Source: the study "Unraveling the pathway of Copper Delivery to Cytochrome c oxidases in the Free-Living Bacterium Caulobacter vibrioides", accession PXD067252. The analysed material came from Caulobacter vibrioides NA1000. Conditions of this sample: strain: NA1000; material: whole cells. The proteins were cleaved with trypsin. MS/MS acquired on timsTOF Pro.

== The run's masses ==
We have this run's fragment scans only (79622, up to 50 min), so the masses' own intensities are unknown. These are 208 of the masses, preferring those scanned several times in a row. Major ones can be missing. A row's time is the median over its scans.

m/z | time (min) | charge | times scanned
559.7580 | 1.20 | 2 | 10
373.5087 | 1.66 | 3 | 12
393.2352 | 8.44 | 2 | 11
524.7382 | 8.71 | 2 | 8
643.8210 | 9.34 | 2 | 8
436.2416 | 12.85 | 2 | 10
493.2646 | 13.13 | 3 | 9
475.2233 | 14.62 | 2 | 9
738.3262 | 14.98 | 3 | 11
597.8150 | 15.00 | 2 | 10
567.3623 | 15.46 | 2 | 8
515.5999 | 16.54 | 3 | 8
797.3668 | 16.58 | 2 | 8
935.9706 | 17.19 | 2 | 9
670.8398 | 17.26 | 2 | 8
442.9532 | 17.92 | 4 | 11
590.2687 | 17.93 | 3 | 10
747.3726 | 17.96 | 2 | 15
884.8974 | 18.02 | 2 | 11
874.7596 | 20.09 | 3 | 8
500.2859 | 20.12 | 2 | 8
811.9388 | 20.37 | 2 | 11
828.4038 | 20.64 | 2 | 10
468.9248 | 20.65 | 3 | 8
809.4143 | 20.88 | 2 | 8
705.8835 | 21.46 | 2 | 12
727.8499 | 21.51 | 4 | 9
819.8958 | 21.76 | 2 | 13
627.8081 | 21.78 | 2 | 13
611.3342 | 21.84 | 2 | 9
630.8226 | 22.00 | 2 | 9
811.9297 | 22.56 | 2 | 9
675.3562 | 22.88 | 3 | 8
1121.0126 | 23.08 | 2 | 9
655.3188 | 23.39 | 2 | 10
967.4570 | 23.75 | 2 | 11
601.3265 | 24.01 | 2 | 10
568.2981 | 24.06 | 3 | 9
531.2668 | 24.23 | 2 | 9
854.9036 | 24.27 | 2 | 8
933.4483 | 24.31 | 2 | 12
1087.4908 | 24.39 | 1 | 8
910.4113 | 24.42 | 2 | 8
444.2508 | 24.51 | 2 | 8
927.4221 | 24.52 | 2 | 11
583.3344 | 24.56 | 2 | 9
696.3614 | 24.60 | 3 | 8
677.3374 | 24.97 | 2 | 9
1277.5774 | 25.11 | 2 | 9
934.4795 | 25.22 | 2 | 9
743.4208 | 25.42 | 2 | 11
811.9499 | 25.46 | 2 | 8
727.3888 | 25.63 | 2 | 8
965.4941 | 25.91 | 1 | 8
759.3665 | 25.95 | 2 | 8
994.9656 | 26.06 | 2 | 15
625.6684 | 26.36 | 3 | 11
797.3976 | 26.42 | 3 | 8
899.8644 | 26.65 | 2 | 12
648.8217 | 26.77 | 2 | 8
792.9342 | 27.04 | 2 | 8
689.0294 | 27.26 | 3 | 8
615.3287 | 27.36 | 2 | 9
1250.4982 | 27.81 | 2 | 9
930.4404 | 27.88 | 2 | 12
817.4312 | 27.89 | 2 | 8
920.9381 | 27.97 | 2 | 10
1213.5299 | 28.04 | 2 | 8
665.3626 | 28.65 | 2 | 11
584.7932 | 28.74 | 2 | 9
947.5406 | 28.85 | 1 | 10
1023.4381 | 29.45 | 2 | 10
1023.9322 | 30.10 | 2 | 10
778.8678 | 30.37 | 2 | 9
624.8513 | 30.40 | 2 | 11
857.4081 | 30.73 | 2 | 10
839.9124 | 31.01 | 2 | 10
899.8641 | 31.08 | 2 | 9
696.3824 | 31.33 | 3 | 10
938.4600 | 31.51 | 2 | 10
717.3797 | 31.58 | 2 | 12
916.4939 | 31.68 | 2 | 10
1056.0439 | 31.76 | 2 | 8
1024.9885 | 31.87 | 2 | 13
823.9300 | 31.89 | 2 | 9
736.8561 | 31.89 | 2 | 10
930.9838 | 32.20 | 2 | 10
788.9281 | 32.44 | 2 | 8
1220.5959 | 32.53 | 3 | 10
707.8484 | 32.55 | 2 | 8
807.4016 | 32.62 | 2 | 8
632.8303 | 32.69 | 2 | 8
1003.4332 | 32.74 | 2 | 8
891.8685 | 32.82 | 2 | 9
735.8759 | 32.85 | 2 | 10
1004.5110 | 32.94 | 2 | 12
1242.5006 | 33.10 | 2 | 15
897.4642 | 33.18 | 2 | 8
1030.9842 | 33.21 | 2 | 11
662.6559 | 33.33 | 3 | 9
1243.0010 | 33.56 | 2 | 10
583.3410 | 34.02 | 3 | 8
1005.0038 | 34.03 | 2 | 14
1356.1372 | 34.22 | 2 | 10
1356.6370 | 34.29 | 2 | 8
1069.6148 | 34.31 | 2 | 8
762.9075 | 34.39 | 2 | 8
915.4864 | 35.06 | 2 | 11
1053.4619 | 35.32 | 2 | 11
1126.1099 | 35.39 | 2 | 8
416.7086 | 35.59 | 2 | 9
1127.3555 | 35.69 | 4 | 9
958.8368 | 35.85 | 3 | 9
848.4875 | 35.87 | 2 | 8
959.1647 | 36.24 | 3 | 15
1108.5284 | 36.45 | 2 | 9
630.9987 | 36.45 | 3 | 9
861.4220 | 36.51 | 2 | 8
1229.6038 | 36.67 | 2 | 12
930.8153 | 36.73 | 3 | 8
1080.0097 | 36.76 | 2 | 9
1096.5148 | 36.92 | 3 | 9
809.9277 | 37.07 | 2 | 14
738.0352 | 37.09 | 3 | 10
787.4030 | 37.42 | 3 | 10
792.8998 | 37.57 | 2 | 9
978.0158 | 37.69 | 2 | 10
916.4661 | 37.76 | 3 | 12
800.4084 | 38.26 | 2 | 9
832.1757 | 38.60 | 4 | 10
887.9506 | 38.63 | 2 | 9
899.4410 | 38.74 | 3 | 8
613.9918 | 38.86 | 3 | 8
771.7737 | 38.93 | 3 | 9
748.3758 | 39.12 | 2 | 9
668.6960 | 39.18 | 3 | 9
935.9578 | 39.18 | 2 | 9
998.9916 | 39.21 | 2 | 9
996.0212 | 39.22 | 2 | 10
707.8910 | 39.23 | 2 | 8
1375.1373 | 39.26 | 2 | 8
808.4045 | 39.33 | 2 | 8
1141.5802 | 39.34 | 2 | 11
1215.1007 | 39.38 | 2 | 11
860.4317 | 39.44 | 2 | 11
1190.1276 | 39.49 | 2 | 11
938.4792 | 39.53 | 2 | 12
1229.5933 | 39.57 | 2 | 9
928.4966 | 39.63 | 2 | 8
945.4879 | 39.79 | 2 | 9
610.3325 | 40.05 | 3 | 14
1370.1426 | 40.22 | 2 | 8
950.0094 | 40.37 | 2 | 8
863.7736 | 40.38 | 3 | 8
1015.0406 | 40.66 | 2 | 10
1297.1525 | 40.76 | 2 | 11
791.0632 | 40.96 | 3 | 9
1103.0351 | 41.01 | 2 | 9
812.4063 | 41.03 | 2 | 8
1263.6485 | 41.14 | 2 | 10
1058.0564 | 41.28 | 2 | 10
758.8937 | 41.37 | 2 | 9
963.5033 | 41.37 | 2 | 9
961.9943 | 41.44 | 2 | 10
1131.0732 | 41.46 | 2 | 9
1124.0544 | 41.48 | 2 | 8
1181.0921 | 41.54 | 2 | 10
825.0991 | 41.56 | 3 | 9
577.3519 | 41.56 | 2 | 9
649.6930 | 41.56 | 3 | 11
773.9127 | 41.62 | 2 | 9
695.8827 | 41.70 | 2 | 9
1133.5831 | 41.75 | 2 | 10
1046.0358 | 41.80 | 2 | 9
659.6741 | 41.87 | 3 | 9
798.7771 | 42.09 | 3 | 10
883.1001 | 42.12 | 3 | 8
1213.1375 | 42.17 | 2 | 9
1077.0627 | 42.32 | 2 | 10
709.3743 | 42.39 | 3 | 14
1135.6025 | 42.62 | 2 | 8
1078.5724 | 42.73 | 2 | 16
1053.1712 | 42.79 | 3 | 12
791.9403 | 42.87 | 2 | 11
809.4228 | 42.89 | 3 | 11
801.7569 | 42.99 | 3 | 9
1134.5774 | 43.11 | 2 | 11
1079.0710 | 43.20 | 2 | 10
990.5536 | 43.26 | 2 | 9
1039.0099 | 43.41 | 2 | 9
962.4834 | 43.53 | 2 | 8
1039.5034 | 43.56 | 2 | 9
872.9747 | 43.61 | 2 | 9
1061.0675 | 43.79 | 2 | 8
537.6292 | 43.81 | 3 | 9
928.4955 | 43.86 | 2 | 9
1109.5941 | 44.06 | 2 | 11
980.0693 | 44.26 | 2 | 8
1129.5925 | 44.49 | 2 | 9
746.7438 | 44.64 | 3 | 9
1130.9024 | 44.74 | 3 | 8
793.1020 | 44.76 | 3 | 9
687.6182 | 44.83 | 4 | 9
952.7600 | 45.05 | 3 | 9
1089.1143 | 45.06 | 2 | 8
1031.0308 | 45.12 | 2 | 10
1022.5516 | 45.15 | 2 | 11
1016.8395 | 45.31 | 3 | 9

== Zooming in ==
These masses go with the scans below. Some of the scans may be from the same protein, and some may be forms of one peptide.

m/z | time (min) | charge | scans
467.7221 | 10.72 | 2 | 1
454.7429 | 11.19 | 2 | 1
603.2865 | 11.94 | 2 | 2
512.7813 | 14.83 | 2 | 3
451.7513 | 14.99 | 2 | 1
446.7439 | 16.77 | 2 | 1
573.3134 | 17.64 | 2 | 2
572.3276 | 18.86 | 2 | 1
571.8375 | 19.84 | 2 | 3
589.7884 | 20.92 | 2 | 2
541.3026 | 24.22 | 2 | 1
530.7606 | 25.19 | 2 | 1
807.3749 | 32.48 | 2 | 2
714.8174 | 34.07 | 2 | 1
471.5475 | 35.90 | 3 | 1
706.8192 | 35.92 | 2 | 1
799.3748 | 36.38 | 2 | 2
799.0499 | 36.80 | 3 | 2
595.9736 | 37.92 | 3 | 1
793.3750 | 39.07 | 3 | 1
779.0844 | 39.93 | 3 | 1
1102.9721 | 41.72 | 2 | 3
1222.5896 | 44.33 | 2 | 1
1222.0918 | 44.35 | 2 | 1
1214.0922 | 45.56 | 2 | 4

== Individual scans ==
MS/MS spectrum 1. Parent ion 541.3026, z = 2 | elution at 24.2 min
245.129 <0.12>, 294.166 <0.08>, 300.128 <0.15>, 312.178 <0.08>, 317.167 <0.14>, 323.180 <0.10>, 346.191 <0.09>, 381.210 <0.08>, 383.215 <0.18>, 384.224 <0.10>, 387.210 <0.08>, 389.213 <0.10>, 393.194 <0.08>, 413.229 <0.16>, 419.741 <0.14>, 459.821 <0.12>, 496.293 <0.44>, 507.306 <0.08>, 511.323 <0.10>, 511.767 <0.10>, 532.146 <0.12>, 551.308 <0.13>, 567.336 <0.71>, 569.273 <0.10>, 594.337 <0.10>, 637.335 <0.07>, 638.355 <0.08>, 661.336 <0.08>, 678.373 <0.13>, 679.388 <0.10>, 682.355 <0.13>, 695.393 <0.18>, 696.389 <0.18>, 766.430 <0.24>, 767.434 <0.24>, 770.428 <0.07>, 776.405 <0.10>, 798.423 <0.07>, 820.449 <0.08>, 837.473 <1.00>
Peak assignments:
m/z 245.129: b2
m/z 294.166: y2-H2O
m/z 312.178: y2
m/z 383.215: y3
m/z 384.224: IAAQ internal
m/z 387.210: b4
m/z 496.293: y4
m/z 567.336: y5
m/z 569.273: b6-NH3
m/z 678.373: y6-NH3
m/z 682.355: b7-NH3
m/z 695.393: y6
m/z 766.430: y7
m/z 770.428: b8
m/z 820.449: y8-NH3
m/z 837.473: y8
Peptide: MIAAQALAHR
Est. probability: 0.99
Other contenders: none in contention

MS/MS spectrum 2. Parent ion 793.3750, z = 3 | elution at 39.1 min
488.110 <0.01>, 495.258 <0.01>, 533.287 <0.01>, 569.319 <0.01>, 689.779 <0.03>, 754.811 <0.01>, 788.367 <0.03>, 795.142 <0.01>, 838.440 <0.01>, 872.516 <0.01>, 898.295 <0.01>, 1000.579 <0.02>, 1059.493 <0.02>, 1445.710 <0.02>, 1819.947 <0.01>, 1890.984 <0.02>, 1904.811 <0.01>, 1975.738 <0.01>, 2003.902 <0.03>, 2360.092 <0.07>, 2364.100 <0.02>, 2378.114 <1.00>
Peak assignments:
m/z 488.110: b4
m/z 569.319: y10^2
m/z 689.779: b12^2
m/z 872.516: y8
m/z 898.295: b8
m/z 1000.579: y9
m/z 1819.947: y16
m/z 1890.984: y17
m/z 1904.811: b17
m/z 2003.902: b18
m/z 2378.114: p
Peptide: C[Carbamidomethyl]DN[Ammonia-loss]DATHTPVFHQVEGLVIDK
Est. probability: 0.35
Other contenders: anything else (0.65)

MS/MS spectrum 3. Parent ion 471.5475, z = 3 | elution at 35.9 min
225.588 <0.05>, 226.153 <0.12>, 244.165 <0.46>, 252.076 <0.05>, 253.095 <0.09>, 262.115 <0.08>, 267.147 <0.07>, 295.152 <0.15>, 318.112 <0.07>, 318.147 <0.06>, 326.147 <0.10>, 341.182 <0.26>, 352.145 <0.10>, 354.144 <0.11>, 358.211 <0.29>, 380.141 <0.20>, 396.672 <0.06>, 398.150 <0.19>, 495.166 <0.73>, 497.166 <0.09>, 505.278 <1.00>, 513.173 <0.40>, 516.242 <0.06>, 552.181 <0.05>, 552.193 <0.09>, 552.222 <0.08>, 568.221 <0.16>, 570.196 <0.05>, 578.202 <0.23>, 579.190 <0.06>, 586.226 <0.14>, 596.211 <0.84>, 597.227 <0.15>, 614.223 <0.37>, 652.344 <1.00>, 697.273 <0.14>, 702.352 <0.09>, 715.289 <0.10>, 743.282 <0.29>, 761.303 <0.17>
Peak assignments:
m/z 226.153: y2-H2O
m/z 244.165: y2
m/z 253.095: HD internal
m/z 341.182: y3-NH3
m/z 354.144: HDT internal
m/z 358.211: y3
m/z 380.141: b3-H2O
m/z 398.150: b3
m/z 495.166: b4-H2O
m/z 505.278: y4
m/z 513.173: b4
m/z 586.226: a5
m/z 596.211: b5-H2O
m/z 614.223: b5
m/z 652.344: y5
m/z 743.282: b6-H2O
m/z 761.303: b6
Peptide: EMHDTFFFNPK
Est. probability: 0.99
Other contenders: none in contention

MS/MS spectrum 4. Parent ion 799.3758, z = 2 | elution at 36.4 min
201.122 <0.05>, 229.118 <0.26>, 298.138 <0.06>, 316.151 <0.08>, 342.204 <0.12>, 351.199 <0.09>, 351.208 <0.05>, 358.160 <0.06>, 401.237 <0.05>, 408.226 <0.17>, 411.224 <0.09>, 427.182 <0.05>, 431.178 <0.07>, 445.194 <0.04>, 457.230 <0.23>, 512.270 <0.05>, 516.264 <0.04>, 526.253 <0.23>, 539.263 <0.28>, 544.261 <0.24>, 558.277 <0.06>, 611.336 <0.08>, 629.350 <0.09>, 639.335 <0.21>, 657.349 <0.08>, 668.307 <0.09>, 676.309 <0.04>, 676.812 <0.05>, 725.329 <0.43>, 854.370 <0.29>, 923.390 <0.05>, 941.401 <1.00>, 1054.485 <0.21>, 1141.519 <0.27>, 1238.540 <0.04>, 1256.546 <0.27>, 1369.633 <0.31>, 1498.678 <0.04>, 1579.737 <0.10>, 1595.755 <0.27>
Peak assignments:
m/z 201.122: a2
m/z 229.118: b2
m/z 298.138: IDS-H2O internal
m/z 316.151: IDS internal
m/z 342.204: b3
m/z 351.199: y3
m/z 358.160: EID internal
m/z 408.226: y4
m/z 445.194: EIDS internal
m/z 457.230: b4
m/z 516.264: a5
m/z 526.253: b5-H2O
m/z 539.263: y5
m/z 544.261: b5
m/z 629.350: a6
m/z 639.335: b6-H2O
m/z 657.349: b6
m/z 668.307: y6
m/z 676.309: y13-H2O^2
m/z 676.812: y13-NH3^2
m/z 725.329: y7
m/z 854.370: y8
m/z 923.390: y9-H2O
m/z 941.401: y9
m/z 1054.485: y10
m/z 1141.519: y11
m/z 1238.540: y12-H2O
m/z 1256.546: y12
m/z 1369.633: y13
m/z 1498.678: y14
Peptide: VEIDSISEGEMGGFK
Est. probability: 0.99
Other contenders: none in contention

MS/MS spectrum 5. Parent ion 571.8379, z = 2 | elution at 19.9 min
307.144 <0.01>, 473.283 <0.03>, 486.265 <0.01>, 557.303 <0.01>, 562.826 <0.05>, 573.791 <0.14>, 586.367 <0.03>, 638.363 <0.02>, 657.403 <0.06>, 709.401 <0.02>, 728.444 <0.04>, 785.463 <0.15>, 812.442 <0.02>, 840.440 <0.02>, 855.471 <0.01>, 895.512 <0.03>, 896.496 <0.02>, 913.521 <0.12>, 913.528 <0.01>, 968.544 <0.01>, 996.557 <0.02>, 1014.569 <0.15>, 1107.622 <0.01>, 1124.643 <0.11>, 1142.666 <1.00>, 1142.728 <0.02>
Peak assignments:
m/z 473.283: y4
m/z 486.265: b5
m/z 557.303: b6
m/z 562.826: p-H2O^2
m/z 586.367: y5
m/z 657.403: y6
m/z 728.444: y7
m/z 785.463: y8
m/z 855.471: b9
m/z 896.496: y9-NH3
m/z 913.521: y9
m/z 968.544: b10
m/z 996.557: y10-H2O
m/z 1014.569: y10
m/z 1142.666: p
Peptide: KTQGAAINALR
Est. probability: 0.99
Other contenders: none in contention

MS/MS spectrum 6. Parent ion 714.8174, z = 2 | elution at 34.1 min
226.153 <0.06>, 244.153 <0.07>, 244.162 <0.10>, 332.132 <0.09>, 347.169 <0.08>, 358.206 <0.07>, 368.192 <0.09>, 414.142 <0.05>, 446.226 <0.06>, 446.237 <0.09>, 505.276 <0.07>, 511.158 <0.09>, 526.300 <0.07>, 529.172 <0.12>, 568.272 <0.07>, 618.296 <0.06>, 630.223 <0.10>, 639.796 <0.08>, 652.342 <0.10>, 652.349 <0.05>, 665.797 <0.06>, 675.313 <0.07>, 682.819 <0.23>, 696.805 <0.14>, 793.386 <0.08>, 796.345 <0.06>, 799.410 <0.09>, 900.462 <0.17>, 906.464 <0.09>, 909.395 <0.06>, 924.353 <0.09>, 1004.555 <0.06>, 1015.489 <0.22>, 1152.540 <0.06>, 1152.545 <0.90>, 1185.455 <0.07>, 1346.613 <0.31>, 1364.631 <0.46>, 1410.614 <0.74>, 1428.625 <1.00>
Relative to scan 3, the neutral mass is about 16.00 Da heavier. Shared peaks include that scan's y2, y3, y4 and y5. Moved by the same mass: that scan's b3 to 414.142, b4 to 529.172, b5 to 630.223.
Peak assignments:
m/z 226.153: y2-H2O
m/z 244.162: y2
m/z 358.206: y3
m/z 414.142: b3
m/z 505.276: y4
m/z 511.158: b4-H2O
m/z 529.172: b4
m/z 568.272: y9-NH3^2
m/z 630.223: b5
m/z 652.342: y5
m/z 682.819: p-CH4SO^2
m/z 799.410: y6
m/z 900.462: y7
m/z 924.353: b7
m/z 1015.489: y8
m/z 1152.545: y9
m/z 1185.455: b9
m/z 1428.625: p
Peptide: EM[Oxidation]HDTFFFNPK
Est. probability: 0.99
Other contenders: none in contention

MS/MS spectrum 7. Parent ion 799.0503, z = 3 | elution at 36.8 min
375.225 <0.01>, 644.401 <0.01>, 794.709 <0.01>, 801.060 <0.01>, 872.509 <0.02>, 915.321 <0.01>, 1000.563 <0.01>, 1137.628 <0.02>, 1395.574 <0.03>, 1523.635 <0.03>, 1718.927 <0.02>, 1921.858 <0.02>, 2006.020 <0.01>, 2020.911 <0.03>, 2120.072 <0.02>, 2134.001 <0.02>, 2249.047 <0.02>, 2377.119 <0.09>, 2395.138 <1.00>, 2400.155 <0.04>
Peak assignments:
m/z 375.225: y3
m/z 644.401: y6
m/z 872.509: y8
m/z 915.321: b8
m/z 1000.563: y9
m/z 1137.628: y10
m/z 1395.574: b12
m/z 1523.635: b13
m/z 1718.927: y15
m/z 1921.858: b17
m/z 2006.020: y18
m/z 2020.911: b18
m/z 2120.072: y19
m/z 2134.001: b19
m/z 2249.047: b20
m/z 2395.138: p
Peptide: C[Carbamidomethyl]DNDATHTPVFHQVEGLVIDK
Est. probability: 0.99
Other contenders: none in contention

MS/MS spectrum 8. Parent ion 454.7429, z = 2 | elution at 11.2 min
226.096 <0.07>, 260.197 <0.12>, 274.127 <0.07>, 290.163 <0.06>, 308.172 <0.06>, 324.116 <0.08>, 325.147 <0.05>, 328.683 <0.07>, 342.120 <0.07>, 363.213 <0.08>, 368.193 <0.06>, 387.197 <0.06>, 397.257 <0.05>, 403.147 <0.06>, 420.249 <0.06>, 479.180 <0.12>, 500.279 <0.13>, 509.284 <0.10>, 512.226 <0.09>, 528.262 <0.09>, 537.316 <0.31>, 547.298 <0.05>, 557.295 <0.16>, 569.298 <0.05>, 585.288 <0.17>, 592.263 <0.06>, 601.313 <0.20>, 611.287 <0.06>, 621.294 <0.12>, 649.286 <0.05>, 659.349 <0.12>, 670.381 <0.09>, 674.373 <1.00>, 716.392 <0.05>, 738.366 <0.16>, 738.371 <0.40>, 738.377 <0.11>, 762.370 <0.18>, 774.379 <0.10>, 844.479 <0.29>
Peak assignments:
m/z 260.197: y2
m/z 290.163: b3-H2O
m/z 308.172: b3
m/z 325.147: b6^2
m/z 342.120: HM[Oxidation]G internal
m/z 397.257: y3
m/z 479.180: HM[Oxidation]GH internal
m/z 512.226: b5
m/z 537.316: y5-CH4SO
m/z 585.288: b6-CH4SO
m/z 601.313: y5
m/z 621.294: a6
m/z 649.286: b6
m/z 674.373: y6-CH4SO
m/z 738.371: y6
m/z 762.370: b7
Peptide: GIHM[Oxidation]GHLK
Est. probability: 0.99
Other contenders: none in contention

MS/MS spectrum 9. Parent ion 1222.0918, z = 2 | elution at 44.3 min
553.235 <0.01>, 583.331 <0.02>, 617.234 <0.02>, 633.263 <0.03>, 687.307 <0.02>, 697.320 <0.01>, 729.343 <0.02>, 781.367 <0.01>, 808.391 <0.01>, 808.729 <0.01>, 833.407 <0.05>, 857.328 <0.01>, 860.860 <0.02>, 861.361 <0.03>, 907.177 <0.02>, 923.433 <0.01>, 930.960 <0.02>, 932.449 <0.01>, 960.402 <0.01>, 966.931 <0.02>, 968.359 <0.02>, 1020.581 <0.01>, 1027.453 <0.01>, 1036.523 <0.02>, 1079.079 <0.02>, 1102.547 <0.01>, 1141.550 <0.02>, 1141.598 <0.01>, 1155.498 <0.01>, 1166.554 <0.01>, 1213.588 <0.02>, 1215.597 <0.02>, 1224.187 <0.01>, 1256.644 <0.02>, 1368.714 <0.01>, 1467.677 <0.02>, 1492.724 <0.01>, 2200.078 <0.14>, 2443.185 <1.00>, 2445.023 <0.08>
Peak assignments:
m/z 633.263: b6
m/z 861.361: b8
m/z 1141.598: y10
m/z 1213.588: p-NH3^2
m/z 1368.714: y12
Peptide: IM[Oxidation]EGDALDDVINPLIAEDQAER
Est. probability: 0.60
Other contenders: anything else (0.40)

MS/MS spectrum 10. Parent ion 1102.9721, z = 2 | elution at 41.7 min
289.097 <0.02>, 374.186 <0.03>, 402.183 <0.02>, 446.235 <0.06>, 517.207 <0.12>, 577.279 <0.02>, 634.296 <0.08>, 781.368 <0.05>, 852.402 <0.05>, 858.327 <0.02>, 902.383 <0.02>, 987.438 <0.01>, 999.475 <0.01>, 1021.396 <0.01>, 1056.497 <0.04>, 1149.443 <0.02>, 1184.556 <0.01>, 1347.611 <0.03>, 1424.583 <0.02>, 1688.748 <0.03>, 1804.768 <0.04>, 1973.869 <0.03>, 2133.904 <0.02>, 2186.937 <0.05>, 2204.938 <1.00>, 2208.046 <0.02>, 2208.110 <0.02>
Peak assignments:
m/z 289.097: b3
m/z 374.186: a4
m/z 402.183: b4
m/z 446.235: y4
m/z 517.207: b5
m/z 577.279: y5
m/z 634.296: y6
m/z 781.368: y7
m/z 852.402: y8
m/z 858.327: b8
m/z 902.383: y16^2
m/z 987.438: y18^2
m/z 999.475: y9
m/z 1021.396: b9
m/z 1056.497: y10
m/z 1149.443: b10
m/z 1184.556: y11
m/z 1347.611: y12
m/z 1424.583: b13
m/z 1688.748: y15
m/z 1973.869: y18
m/z 2133.904: y19
m/z 2204.938: p
Peptide: AC[Carbamidomethyl]GIDPDEYQGFAFGMGVDR
Est. probability: 0.99
Other contenders: none in contention

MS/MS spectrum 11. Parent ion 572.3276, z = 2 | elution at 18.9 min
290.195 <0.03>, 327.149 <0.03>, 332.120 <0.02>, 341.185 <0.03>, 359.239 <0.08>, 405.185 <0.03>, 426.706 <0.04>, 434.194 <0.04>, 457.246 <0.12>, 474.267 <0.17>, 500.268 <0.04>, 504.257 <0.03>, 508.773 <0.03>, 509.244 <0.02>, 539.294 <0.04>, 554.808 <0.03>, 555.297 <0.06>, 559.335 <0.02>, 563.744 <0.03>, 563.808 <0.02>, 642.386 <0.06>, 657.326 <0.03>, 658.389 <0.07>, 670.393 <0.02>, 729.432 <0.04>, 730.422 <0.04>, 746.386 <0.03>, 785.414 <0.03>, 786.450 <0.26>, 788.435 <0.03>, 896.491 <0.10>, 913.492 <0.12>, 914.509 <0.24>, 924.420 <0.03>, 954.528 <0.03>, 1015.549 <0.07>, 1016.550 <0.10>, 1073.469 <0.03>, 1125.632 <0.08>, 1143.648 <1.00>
Compared with scan 5, this peptide measures about 0.98 Da heavier. Shifted by that mass: scan 5's y4 to 474.267, y6 to 658.389, y7 to 729.432, y8 to 786.450, y9 to 914.509.
Peak assignments:
m/z 341.185: b3-NH3
m/z 359.239: y3
m/z 457.246: y4-NH3
m/z 474.267: y4
m/z 539.294: b6-H2O
m/z 563.808: p-NH3^2
m/z 658.389: y6
m/z 670.393: b7
m/z 729.432: y7
m/z 785.414: b8
m/z 786.450: y8
m/z 914.509: y9
m/z 1015.549: y10
m/z 1143.648: p
Peptide: KTQGAAIN[Deamidated]ALR
Est. probability: 0.99
Other contenders: none in contention

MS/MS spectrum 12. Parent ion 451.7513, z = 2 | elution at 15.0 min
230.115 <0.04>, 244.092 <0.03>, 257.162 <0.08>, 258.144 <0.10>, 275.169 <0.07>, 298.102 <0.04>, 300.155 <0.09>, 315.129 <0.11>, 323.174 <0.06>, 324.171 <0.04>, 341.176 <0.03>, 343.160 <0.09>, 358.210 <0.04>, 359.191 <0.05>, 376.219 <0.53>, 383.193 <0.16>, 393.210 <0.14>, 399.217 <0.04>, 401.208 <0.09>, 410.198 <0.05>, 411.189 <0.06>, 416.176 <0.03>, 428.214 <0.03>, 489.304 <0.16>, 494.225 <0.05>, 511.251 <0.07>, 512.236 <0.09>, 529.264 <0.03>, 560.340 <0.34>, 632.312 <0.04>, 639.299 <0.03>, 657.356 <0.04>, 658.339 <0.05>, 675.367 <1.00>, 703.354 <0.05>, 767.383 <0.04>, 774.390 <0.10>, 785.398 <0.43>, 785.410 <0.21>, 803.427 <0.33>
Peak assignments:
m/z 230.115: TQ internal
m/z 244.092: QD internal
m/z 257.162: y2-H2O
m/z 258.144: y2-NH3
m/z 275.169: y2
m/z 300.155: DAI internal
m/z 315.129: QDA internal
m/z 343.160: b3
m/z 358.210: y3-H2O
m/z 359.191: y3-NH3
m/z 376.219: y3
m/z 393.210: y7-H2O^2
m/z 428.214: QDAI internal
m/z 489.304: y4
m/z 560.340: y5
m/z 657.356: y6-H2O
m/z 658.339: y6-NH3
m/z 675.367: y6
m/z 785.410: y7-H2O
m/z 803.427: y7
Peptide: VQDAITQK
Est. probability: 0.99
Other contenders: none in contention

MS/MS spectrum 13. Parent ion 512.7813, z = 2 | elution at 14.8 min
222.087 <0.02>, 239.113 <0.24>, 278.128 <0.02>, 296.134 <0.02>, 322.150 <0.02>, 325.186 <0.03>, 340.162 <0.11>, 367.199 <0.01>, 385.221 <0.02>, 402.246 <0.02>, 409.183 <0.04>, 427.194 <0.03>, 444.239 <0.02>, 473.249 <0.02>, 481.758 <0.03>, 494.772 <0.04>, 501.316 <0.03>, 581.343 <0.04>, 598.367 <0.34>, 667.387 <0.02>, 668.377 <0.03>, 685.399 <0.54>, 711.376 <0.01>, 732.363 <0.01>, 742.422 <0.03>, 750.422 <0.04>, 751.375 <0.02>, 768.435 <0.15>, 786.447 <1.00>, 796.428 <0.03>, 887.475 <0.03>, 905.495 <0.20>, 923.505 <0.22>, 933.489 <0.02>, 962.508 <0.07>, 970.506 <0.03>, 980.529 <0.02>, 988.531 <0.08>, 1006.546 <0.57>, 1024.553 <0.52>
Peak assignments:
m/z 239.113: b2
m/z 322.150: b3-H2O
m/z 325.186: PVQ internal
m/z 340.162: b3
m/z 385.221: y3-NH3
m/z 402.246: y3
m/z 409.183: b4-H2O
m/z 427.194: b4
m/z 501.316: y4
m/z 581.343: y5-NH3
m/z 598.367: y5
m/z 667.387: y6-H2O
m/z 668.377: y6-NH3
m/z 685.399: y6
m/z 751.375: b7
m/z 768.435: y7-H2O
m/z 786.447: y7
m/z 905.495: y8-H2O
m/z 923.505: y8
m/z 1024.553: p
Peptide: THTSPVQVR
Est. probability: 0.99
Other contenders: none in contention

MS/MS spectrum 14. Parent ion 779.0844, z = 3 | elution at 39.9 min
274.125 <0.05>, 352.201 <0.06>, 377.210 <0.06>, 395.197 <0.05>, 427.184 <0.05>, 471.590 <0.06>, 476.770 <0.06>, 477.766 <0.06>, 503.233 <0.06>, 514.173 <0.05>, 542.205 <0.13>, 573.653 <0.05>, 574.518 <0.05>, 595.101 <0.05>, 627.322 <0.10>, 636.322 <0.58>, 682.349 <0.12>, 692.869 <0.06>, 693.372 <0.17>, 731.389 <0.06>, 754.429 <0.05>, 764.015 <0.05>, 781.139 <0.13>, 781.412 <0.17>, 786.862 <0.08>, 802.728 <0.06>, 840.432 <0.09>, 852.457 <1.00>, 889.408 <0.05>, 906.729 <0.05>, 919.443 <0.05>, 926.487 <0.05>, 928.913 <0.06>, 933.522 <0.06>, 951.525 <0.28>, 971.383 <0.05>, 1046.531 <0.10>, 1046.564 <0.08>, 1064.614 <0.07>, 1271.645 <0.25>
Peak assignments:
m/z 352.201: b3
m/z 427.184: PEAE internal
m/z 627.322: y11-H2O^2
m/z 636.322: y11^2
m/z 682.349: b7
m/z 692.869: y12^2
m/z 781.412: b8
m/z 852.457: b9
m/z 933.522: b10-H2O
m/z 951.525: b10
m/z 1064.614: b11
m/z 1271.645: y11
Peptide: IHTSAATVAVLPEAEDVEIEIK
Est. probability: 0.90
Other contenders: none in contention

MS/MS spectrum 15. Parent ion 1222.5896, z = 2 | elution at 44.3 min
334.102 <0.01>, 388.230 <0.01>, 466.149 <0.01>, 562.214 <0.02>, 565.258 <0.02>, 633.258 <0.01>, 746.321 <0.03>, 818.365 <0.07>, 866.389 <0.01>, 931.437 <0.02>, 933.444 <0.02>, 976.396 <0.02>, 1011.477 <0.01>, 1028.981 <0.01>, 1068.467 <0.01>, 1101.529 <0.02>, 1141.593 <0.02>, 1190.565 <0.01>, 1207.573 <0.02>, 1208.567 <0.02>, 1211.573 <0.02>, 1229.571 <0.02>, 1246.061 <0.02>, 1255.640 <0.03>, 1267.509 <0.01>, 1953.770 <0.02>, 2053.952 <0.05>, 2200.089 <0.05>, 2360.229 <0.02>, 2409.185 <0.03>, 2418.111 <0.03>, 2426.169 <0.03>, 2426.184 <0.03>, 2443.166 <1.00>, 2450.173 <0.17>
Peak assignments:
m/z 562.214: b5
m/z 633.258: b6
m/z 818.365: y7
m/z 931.437: y8
m/z 976.396: b9
m/z 1141.593: y10
m/z 1255.640: y11
m/z 2443.166: p
Peptide: IM[Oxidation]EGDALDDVINPLIAEDQAER isolated at M+1
Est. probability: 0.90
Other contenders: none in contention

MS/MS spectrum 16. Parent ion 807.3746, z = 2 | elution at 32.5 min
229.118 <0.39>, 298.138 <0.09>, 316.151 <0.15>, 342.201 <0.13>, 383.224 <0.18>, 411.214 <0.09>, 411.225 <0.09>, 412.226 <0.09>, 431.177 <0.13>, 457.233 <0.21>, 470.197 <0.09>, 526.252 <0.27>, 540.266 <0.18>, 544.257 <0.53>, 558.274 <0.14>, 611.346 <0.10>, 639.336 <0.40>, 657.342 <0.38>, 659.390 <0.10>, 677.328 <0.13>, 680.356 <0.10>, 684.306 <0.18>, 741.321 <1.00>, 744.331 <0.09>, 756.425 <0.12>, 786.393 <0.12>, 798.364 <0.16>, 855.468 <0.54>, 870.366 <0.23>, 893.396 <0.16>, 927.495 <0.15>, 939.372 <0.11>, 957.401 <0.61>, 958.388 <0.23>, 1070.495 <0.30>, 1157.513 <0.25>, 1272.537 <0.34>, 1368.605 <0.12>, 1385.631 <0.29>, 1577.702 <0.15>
Compared with scan 4, the neutral mass is about 16.00 Da heavier. The peaks in common include that scan's b2, b3, b4, b5 and b6. Shifted by that mass: that scan's y6 to 684.306, y7 to 741.321, y8 to 870.366, y9 to 957.401, y10 to 1070.495.
Peak assignments:
m/z 229.118: b2
m/z 298.138: IDS-H2O internal
m/z 316.151: IDS internal
m/z 342.201: b3
m/z 457.233: b4
m/z 470.197: y9-H2O^2
m/z 526.252: b5-H2O
m/z 544.257: b5
m/z 639.336: b6-H2O
m/z 657.342: b6
m/z 677.328: y7-CH4SO
m/z 684.306: y6
m/z 741.321: y7
m/z 798.364: p-H2O^2
m/z 870.366: y8
m/z 893.396: y9-CH4SO
m/z 939.372: y9-H2O
m/z 957.401: y9
m/z 1070.495: y10
m/z 1157.513: y11
m/z 1272.537: y12
m/z 1368.605: y13-NH3
m/z 1385.631: y13
Peptide: VEIDSISEGEM[Oxidation]GGFK
Est. probability: 0.99
Other contenders: none in contention

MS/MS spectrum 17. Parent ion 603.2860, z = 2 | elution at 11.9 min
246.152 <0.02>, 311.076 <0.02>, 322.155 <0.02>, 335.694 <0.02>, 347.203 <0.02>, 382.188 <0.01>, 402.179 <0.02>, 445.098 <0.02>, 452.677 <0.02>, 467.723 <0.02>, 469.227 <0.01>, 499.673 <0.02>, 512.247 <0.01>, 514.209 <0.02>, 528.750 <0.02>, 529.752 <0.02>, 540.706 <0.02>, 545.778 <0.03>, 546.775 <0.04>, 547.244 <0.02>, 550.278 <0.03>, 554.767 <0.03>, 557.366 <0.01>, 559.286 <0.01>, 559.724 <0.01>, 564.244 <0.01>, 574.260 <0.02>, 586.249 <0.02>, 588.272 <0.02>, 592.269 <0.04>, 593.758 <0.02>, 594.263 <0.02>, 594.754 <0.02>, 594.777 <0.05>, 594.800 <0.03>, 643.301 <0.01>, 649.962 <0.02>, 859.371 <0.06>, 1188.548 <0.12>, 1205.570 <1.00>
Peak assignments:
m/z 246.152: y2
m/z 322.155: b5^2
m/z 347.203: y3
m/z 402.179: b3-NH3
m/z 467.723: y8^2
m/z 545.778: y9^2
m/z 594.777: p-NH3^2
m/z 643.301: b5
m/z 859.371: b7
m/z 1205.570: p
Peptide: DRFSHTDTAR
Est. probability: 0.90
Other contenders: none in contention

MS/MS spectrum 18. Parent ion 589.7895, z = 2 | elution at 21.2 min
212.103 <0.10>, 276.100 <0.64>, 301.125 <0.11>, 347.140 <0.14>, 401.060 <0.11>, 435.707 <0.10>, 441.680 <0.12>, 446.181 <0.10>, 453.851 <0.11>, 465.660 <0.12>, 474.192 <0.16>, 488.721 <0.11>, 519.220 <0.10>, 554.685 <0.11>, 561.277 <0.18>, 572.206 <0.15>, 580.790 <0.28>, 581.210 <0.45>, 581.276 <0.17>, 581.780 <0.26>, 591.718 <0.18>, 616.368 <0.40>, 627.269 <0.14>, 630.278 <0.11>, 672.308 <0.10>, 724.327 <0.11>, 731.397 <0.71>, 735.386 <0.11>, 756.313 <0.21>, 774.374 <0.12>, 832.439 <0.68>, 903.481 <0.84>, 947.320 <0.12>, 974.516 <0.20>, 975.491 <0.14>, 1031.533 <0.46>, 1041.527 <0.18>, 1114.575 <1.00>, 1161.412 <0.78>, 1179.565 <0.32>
Peak assignments:
m/z 212.103: b3-CH4SO
m/z 276.100: b3
m/z 347.140: b4
m/z 580.790: p-H2O^2
m/z 581.276: p-NH3^2
m/z 616.368: y6
m/z 731.397: y7
m/z 756.313: b9-CH4SO
m/z 832.439: y8
m/z 903.481: y9
m/z 974.516: y10
m/z 1031.533: y11
Peptide: M[Oxidation]GAATDGAEIVK
Est. probability: 0.99
Other contenders: none in contention

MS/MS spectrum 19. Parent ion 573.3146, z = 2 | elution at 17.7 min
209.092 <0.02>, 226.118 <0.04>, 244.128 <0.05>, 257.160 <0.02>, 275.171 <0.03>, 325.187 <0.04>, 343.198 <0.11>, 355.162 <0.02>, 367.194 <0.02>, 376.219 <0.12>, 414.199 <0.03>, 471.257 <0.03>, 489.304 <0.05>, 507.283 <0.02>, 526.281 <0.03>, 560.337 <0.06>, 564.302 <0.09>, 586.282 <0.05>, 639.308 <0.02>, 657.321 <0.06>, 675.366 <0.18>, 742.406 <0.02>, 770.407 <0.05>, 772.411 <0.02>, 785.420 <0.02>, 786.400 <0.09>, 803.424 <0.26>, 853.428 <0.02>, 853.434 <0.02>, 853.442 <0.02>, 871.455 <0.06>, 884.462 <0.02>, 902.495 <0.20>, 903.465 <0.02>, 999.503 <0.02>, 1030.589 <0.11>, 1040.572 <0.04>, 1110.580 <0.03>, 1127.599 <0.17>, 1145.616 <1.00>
Compared with scan 12, the neutral mass is about 243.13 Da heavier. The peaks in common include scan 12's y2, y3, y4, y5, y6 and y7. Moved by the same mass: that scan's b3 to 586.282 (b5 here).
Peak assignments:
m/z 226.118: b2-H2O
m/z 244.128: b2
m/z 257.160: y2-H2O
m/z 275.171: y2
m/z 325.187: b3-H2O
m/z 343.198: b3
m/z 376.219: y3
m/z 414.199: VQDA internal
m/z 471.257: b4
m/z 489.304: y4
m/z 507.283: y9-NH3^2
m/z 560.337: y5
m/z 564.302: p-H2O^2
m/z 586.282: b5
m/z 639.308: b6-H2O
m/z 657.321: b6
m/z 675.366: y6
m/z 742.406: a7
m/z 770.407: b7
m/z 785.420: y7-H2O
m/z 786.400: y7-NH3
m/z 803.424: y7
m/z 853.442: b8-H2O
m/z 871.455: b8
m/z 902.495: y8
m/z 999.503: b9
m/z 1030.589: y9
m/z 1145.616: p
Peptide: DKVQDAITQK
Est. probability: 0.99
Other contenders: none in contention

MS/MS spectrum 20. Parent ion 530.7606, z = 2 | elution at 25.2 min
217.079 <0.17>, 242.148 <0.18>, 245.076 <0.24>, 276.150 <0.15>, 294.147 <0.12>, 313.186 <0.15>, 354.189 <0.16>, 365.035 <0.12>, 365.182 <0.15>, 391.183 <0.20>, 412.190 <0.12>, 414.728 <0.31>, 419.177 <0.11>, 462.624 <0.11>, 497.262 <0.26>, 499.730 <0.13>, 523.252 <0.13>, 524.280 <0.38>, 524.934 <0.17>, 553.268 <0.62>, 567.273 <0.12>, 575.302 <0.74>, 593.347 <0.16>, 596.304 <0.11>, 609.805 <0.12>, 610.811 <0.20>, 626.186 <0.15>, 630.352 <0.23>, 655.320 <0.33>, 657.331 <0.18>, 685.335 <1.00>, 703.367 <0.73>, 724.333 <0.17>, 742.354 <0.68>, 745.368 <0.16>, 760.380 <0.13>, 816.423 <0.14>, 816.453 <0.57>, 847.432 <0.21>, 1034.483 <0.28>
Peak assignments:
m/z 217.079: a2
m/z 245.076: b2
m/z 276.150: y2
m/z 313.186: IQA internal
m/z 391.183: y3
m/z 575.302: y5
m/z 703.367: y6
m/z 816.453: y7
Peptide: DEIQALDEK
Est. probability: 0.99
Other contenders: none in contention

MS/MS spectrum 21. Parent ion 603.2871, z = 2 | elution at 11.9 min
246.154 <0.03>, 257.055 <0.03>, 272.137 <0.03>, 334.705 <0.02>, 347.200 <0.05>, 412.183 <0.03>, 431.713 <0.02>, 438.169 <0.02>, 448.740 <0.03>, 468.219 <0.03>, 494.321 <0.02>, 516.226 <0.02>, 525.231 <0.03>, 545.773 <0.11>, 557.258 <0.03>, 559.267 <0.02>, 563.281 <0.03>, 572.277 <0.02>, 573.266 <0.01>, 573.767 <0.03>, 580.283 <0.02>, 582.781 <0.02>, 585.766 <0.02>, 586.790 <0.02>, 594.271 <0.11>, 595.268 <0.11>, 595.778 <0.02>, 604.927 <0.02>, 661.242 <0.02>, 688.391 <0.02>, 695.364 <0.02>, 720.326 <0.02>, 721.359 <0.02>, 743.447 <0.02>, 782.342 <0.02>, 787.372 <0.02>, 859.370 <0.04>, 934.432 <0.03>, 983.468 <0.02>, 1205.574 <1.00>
The same precursor as scan 17 and at about the same time. The peaks in common include scan 17's b7, y2, y3 and y9^2.
Peak assignments:
m/z 246.154: y2
m/z 272.137: b2
m/z 347.200: y3
m/z 516.226: b9^2
m/z 545.773: y9^2
m/z 563.281: y5
m/z 594.271: p-H2O^2
m/z 787.372: y7
m/z 859.370: b7
m/z 934.432: y8
m/z 1205.574: p
Peptide: DRFSHTDTAR
Est. probability: 0.99
Other contenders: none in contention

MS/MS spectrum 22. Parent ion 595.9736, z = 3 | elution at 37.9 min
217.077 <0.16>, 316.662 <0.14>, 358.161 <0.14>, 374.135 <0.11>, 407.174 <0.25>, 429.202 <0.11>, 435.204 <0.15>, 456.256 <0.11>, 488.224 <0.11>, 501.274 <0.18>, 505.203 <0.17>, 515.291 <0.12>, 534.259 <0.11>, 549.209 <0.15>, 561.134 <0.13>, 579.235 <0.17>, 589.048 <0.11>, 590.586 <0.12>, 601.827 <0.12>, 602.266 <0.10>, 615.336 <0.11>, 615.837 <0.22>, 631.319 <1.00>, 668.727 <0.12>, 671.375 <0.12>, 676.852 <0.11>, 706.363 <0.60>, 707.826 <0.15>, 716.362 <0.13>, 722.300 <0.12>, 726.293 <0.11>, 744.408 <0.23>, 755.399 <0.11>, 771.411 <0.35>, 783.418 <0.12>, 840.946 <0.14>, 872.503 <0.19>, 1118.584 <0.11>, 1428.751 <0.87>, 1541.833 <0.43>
Peak assignments:
m/z 358.161: b3
m/z 435.204: y3
m/z 501.274: y8^2
m/z 615.336: y10^2
m/z 631.319: y5
m/z 706.363: y12-NH3^2
m/z 744.408: y6
m/z 771.411: y13^2
m/z 872.503: y7
m/z 1428.751: y12
m/z 1541.833: y13
Peptide: DEIQALDEKLPVMER
Est. probability: 0.99
Other contenders: none in contention

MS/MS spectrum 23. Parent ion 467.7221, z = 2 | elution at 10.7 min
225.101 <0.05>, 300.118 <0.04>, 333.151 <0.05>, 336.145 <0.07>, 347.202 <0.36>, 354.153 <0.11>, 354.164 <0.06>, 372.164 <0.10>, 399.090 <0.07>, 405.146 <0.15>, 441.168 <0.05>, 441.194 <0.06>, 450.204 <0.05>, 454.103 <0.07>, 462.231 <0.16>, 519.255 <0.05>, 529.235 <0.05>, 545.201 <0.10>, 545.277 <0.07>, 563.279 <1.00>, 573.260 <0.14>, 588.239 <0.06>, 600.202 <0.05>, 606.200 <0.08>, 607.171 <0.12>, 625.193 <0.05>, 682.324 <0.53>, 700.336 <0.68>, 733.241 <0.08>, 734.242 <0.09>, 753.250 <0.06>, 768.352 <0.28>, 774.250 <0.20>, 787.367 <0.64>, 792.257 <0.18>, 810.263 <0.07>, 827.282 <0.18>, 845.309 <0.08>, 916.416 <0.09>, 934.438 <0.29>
Relative to scan 17, the neutral mass is about 271.13 Da lighter. Recurring here: scan 17's y3. Moved by the same mass: scan 17's b5 to 372.164 (b3 here), b7 to 588.239 (b5 here).
Peak assignments:
m/z 336.145: b6-H2O^2
m/z 347.202: y3
m/z 354.153: b3-H2O
m/z 372.164: b3
m/z 462.231: y4
m/z 563.279: y5
m/z 588.239: b5
m/z 682.324: y6-H2O
m/z 700.336: y6
m/z 787.367: y7
m/z 934.438: p
Peptide: FSHTDTAR
Est. probability: 0.99
Other contenders: none in contention

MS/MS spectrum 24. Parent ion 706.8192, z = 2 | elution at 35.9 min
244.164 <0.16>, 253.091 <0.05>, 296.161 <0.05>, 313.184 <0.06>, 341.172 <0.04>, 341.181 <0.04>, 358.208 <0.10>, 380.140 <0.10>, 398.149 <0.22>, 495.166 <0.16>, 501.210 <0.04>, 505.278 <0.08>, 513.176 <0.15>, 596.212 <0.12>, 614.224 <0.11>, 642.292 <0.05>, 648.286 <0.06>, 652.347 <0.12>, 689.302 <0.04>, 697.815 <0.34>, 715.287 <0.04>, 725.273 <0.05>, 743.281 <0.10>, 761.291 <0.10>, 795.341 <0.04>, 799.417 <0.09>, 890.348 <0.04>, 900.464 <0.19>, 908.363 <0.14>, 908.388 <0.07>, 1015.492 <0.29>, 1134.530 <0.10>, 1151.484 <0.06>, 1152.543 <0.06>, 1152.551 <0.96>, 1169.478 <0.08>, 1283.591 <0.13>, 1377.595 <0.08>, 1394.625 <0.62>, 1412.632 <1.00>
Same neutral mass as scan 3, in a different charge state and at about the same time. Shared peaks include that scan's b3, b4, b5, b6, y2, y3, y4 and y5.
Peak assignments:
m/z 244.164: y2
m/z 253.091: HD internal
m/z 341.181: y3-NH3
m/z 358.208: y3
m/z 380.140: b3-H2O
m/z 398.149: b3
m/z 495.166: b4-H2O
m/z 501.210: HDTF internal
m/z 505.278: y4
m/z 513.176: b4
m/z 596.212: b5-H2O
m/z 614.224: b5
m/z 642.292: y10^2
m/z 652.347: y5
m/z 697.815: p-H2O^2
m/z 743.281: b6-H2O
m/z 761.291: b6
m/z 799.417: y6
m/z 890.348: b7-H2O
m/z 900.464: y7
m/z 908.363: b7
m/z 1015.492: y8
m/z 1134.530: y9-H2O
m/z 1152.551: y9
m/z 1169.478: b9
m/z 1283.591: y10
m/z 1412.632: p
Peptide: EMHDTFFFNPK
Est. probability: 0.99
Other contenders: none in contention

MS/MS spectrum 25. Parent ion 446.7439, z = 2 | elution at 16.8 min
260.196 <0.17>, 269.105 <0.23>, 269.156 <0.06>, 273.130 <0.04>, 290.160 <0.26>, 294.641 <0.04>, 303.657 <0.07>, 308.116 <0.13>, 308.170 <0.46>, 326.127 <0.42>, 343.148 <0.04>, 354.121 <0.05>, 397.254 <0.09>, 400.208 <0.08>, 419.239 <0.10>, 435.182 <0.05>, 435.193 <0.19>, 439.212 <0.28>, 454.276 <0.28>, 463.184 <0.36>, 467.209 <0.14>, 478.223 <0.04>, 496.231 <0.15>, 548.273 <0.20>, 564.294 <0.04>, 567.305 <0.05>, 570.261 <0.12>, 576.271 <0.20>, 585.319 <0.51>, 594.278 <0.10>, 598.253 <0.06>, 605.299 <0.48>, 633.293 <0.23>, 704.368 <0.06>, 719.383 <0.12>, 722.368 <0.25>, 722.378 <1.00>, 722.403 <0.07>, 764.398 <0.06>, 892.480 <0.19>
Relative to scan 8, this peptide measures about 16.00 Da lighter. Recurring here: that scan's b3, y2 and y3. Moved by the same mass: that scan's b5 to 496.231, b6 to 633.293, y5 to 585.319, y6 to 722.378.
Peak assignments:
m/z 260.196: y2
m/z 269.105: HM internal
m/z 290.160: b3-H2O
m/z 308.170: b3
m/z 326.127: HMG internal
m/z 397.254: y3
m/z 439.212: b4
m/z 454.276: y4
m/z 463.184: HMGH internal
m/z 478.223: b5-H2O
m/z 496.231: b5
m/z 585.319: y5
m/z 605.299: a6
m/z 633.293: b6
m/z 722.378: y6
m/z 892.480: p
Peptide: GIHMGHLK
Est. probability: 0.99
Other contenders: none in contention

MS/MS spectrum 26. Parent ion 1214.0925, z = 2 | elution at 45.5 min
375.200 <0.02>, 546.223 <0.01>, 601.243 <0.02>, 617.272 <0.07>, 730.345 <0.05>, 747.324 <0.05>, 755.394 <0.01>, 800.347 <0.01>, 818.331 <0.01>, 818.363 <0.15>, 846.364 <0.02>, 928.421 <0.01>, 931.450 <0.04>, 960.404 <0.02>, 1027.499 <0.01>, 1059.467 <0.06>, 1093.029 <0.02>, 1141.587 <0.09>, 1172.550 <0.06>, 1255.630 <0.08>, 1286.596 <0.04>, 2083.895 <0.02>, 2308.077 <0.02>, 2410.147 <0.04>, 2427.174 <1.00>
Peak assignments:
m/z 375.200: y3
m/z 546.223: b5
m/z 730.345: b7
m/z 747.324: y6
m/z 800.347: y7-H2O
m/z 818.363: y7
m/z 931.450: y8
m/z 960.404: b9
m/z 1027.499: y19^2
m/z 1059.467: b10
m/z 1141.587: y10
m/z 1172.550: b11
m/z 1255.630: y11
m/z 1286.596: b12
m/z 2427.174: p
Peptide: IMEGDALDDVINPLIAEDQAER
Est. probability: 0.99
Other contenders: none in contention

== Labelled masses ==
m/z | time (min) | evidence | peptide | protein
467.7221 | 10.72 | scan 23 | FSHTDTAR | Bcr/CflA family efflux transporter (A0A0H3C6Z2)
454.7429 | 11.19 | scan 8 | GIHM[Oxidation]GHLK | pheS
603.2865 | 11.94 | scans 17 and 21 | DRFSHTDTAR | Bcr/CflA family efflux transporter (A0A0H3C6Z2)
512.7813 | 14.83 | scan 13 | THTSPVQVR | pheS
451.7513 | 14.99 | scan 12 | VQDAITQK | pheS
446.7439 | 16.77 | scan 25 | GIHMGHLK | pheS
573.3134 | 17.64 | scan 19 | DKVQDAITQK | pheS
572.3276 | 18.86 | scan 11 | KTQGAAIN[Deamidated]ALR | pheS
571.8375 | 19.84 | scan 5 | KTQGAAINALR | pheS
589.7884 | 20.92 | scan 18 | M[Oxidation]GAATDGAEIVK | prfA
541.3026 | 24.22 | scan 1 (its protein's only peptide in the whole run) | MIAAQALAHR | vapC (rests on one peptide)
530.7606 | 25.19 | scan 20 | DEIQALDEK | prfA
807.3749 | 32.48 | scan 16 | VEIDSISEGEM[Oxidation]GGFK | prfA
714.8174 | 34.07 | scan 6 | EM[Oxidation]HDTFFFNPK | pheS
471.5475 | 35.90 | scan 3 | EMHDTFFFNPK | pheS
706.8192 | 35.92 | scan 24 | EMHDTFFFNPK | pheS
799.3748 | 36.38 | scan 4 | VEIDSISEGEMGGFK | prfA
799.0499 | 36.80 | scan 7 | C[Carbamidomethyl]DNDATHTPVFHQVEGLVIDK | pheS
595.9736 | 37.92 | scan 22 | DEIQALDEKLPVMER | prfA
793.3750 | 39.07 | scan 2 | C[Carbamidomethyl]DN[Ammonia-loss]DATHTPVFHQVEGLVIDK (only a guess) | pheS, if the peptide is right
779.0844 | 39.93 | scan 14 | IHTSAATVAVLPEAEDVEIEIK | prfA
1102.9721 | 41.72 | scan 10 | AC[Carbamidomethyl]GIDPDEYQGFAFGMGVDR | pheS
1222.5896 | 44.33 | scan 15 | IM[Oxidation]EGDALDDVINPLIAEDQAER isolated at M+1 | prfA
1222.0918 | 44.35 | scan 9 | IM[Oxidation]EGDALDDVINPLIAEDQAER (uncertain) | prfA, if the peptide is right
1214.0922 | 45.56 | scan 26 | IMEGDALDDVINPLIAEDQAER | prfA

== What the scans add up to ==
- Scans 3, 5, 6, 7, 8, 10, 11, 12, 13, 19, 24 and 25: 8 peptides of Phenylalanine--tRNA ligase alpha subunit (pheS, B8H307). These scans cover residues 54-74, 153-163, 173-181, 201-229 and 298-317 of its 357 residues. Scan 2 may belong here too.
- Scans 4, 14, 15, 16, 18, 20, 22 and 26: 6 peptides of Peptide chain release factor 1 (prfA, Q9A9V5). These scans cover residues 22-33, 76-90, 142-156, 192-213 and 326-347 of its 356 residues. Scan 9 may belong here too.
- Scans 17, 21 and 23: 2 peptides of Bcr/CflA family efflux transporter (CCNA_01288, A0A0H3C6Z2). These scans cover residues 129-138 of its 405 residues.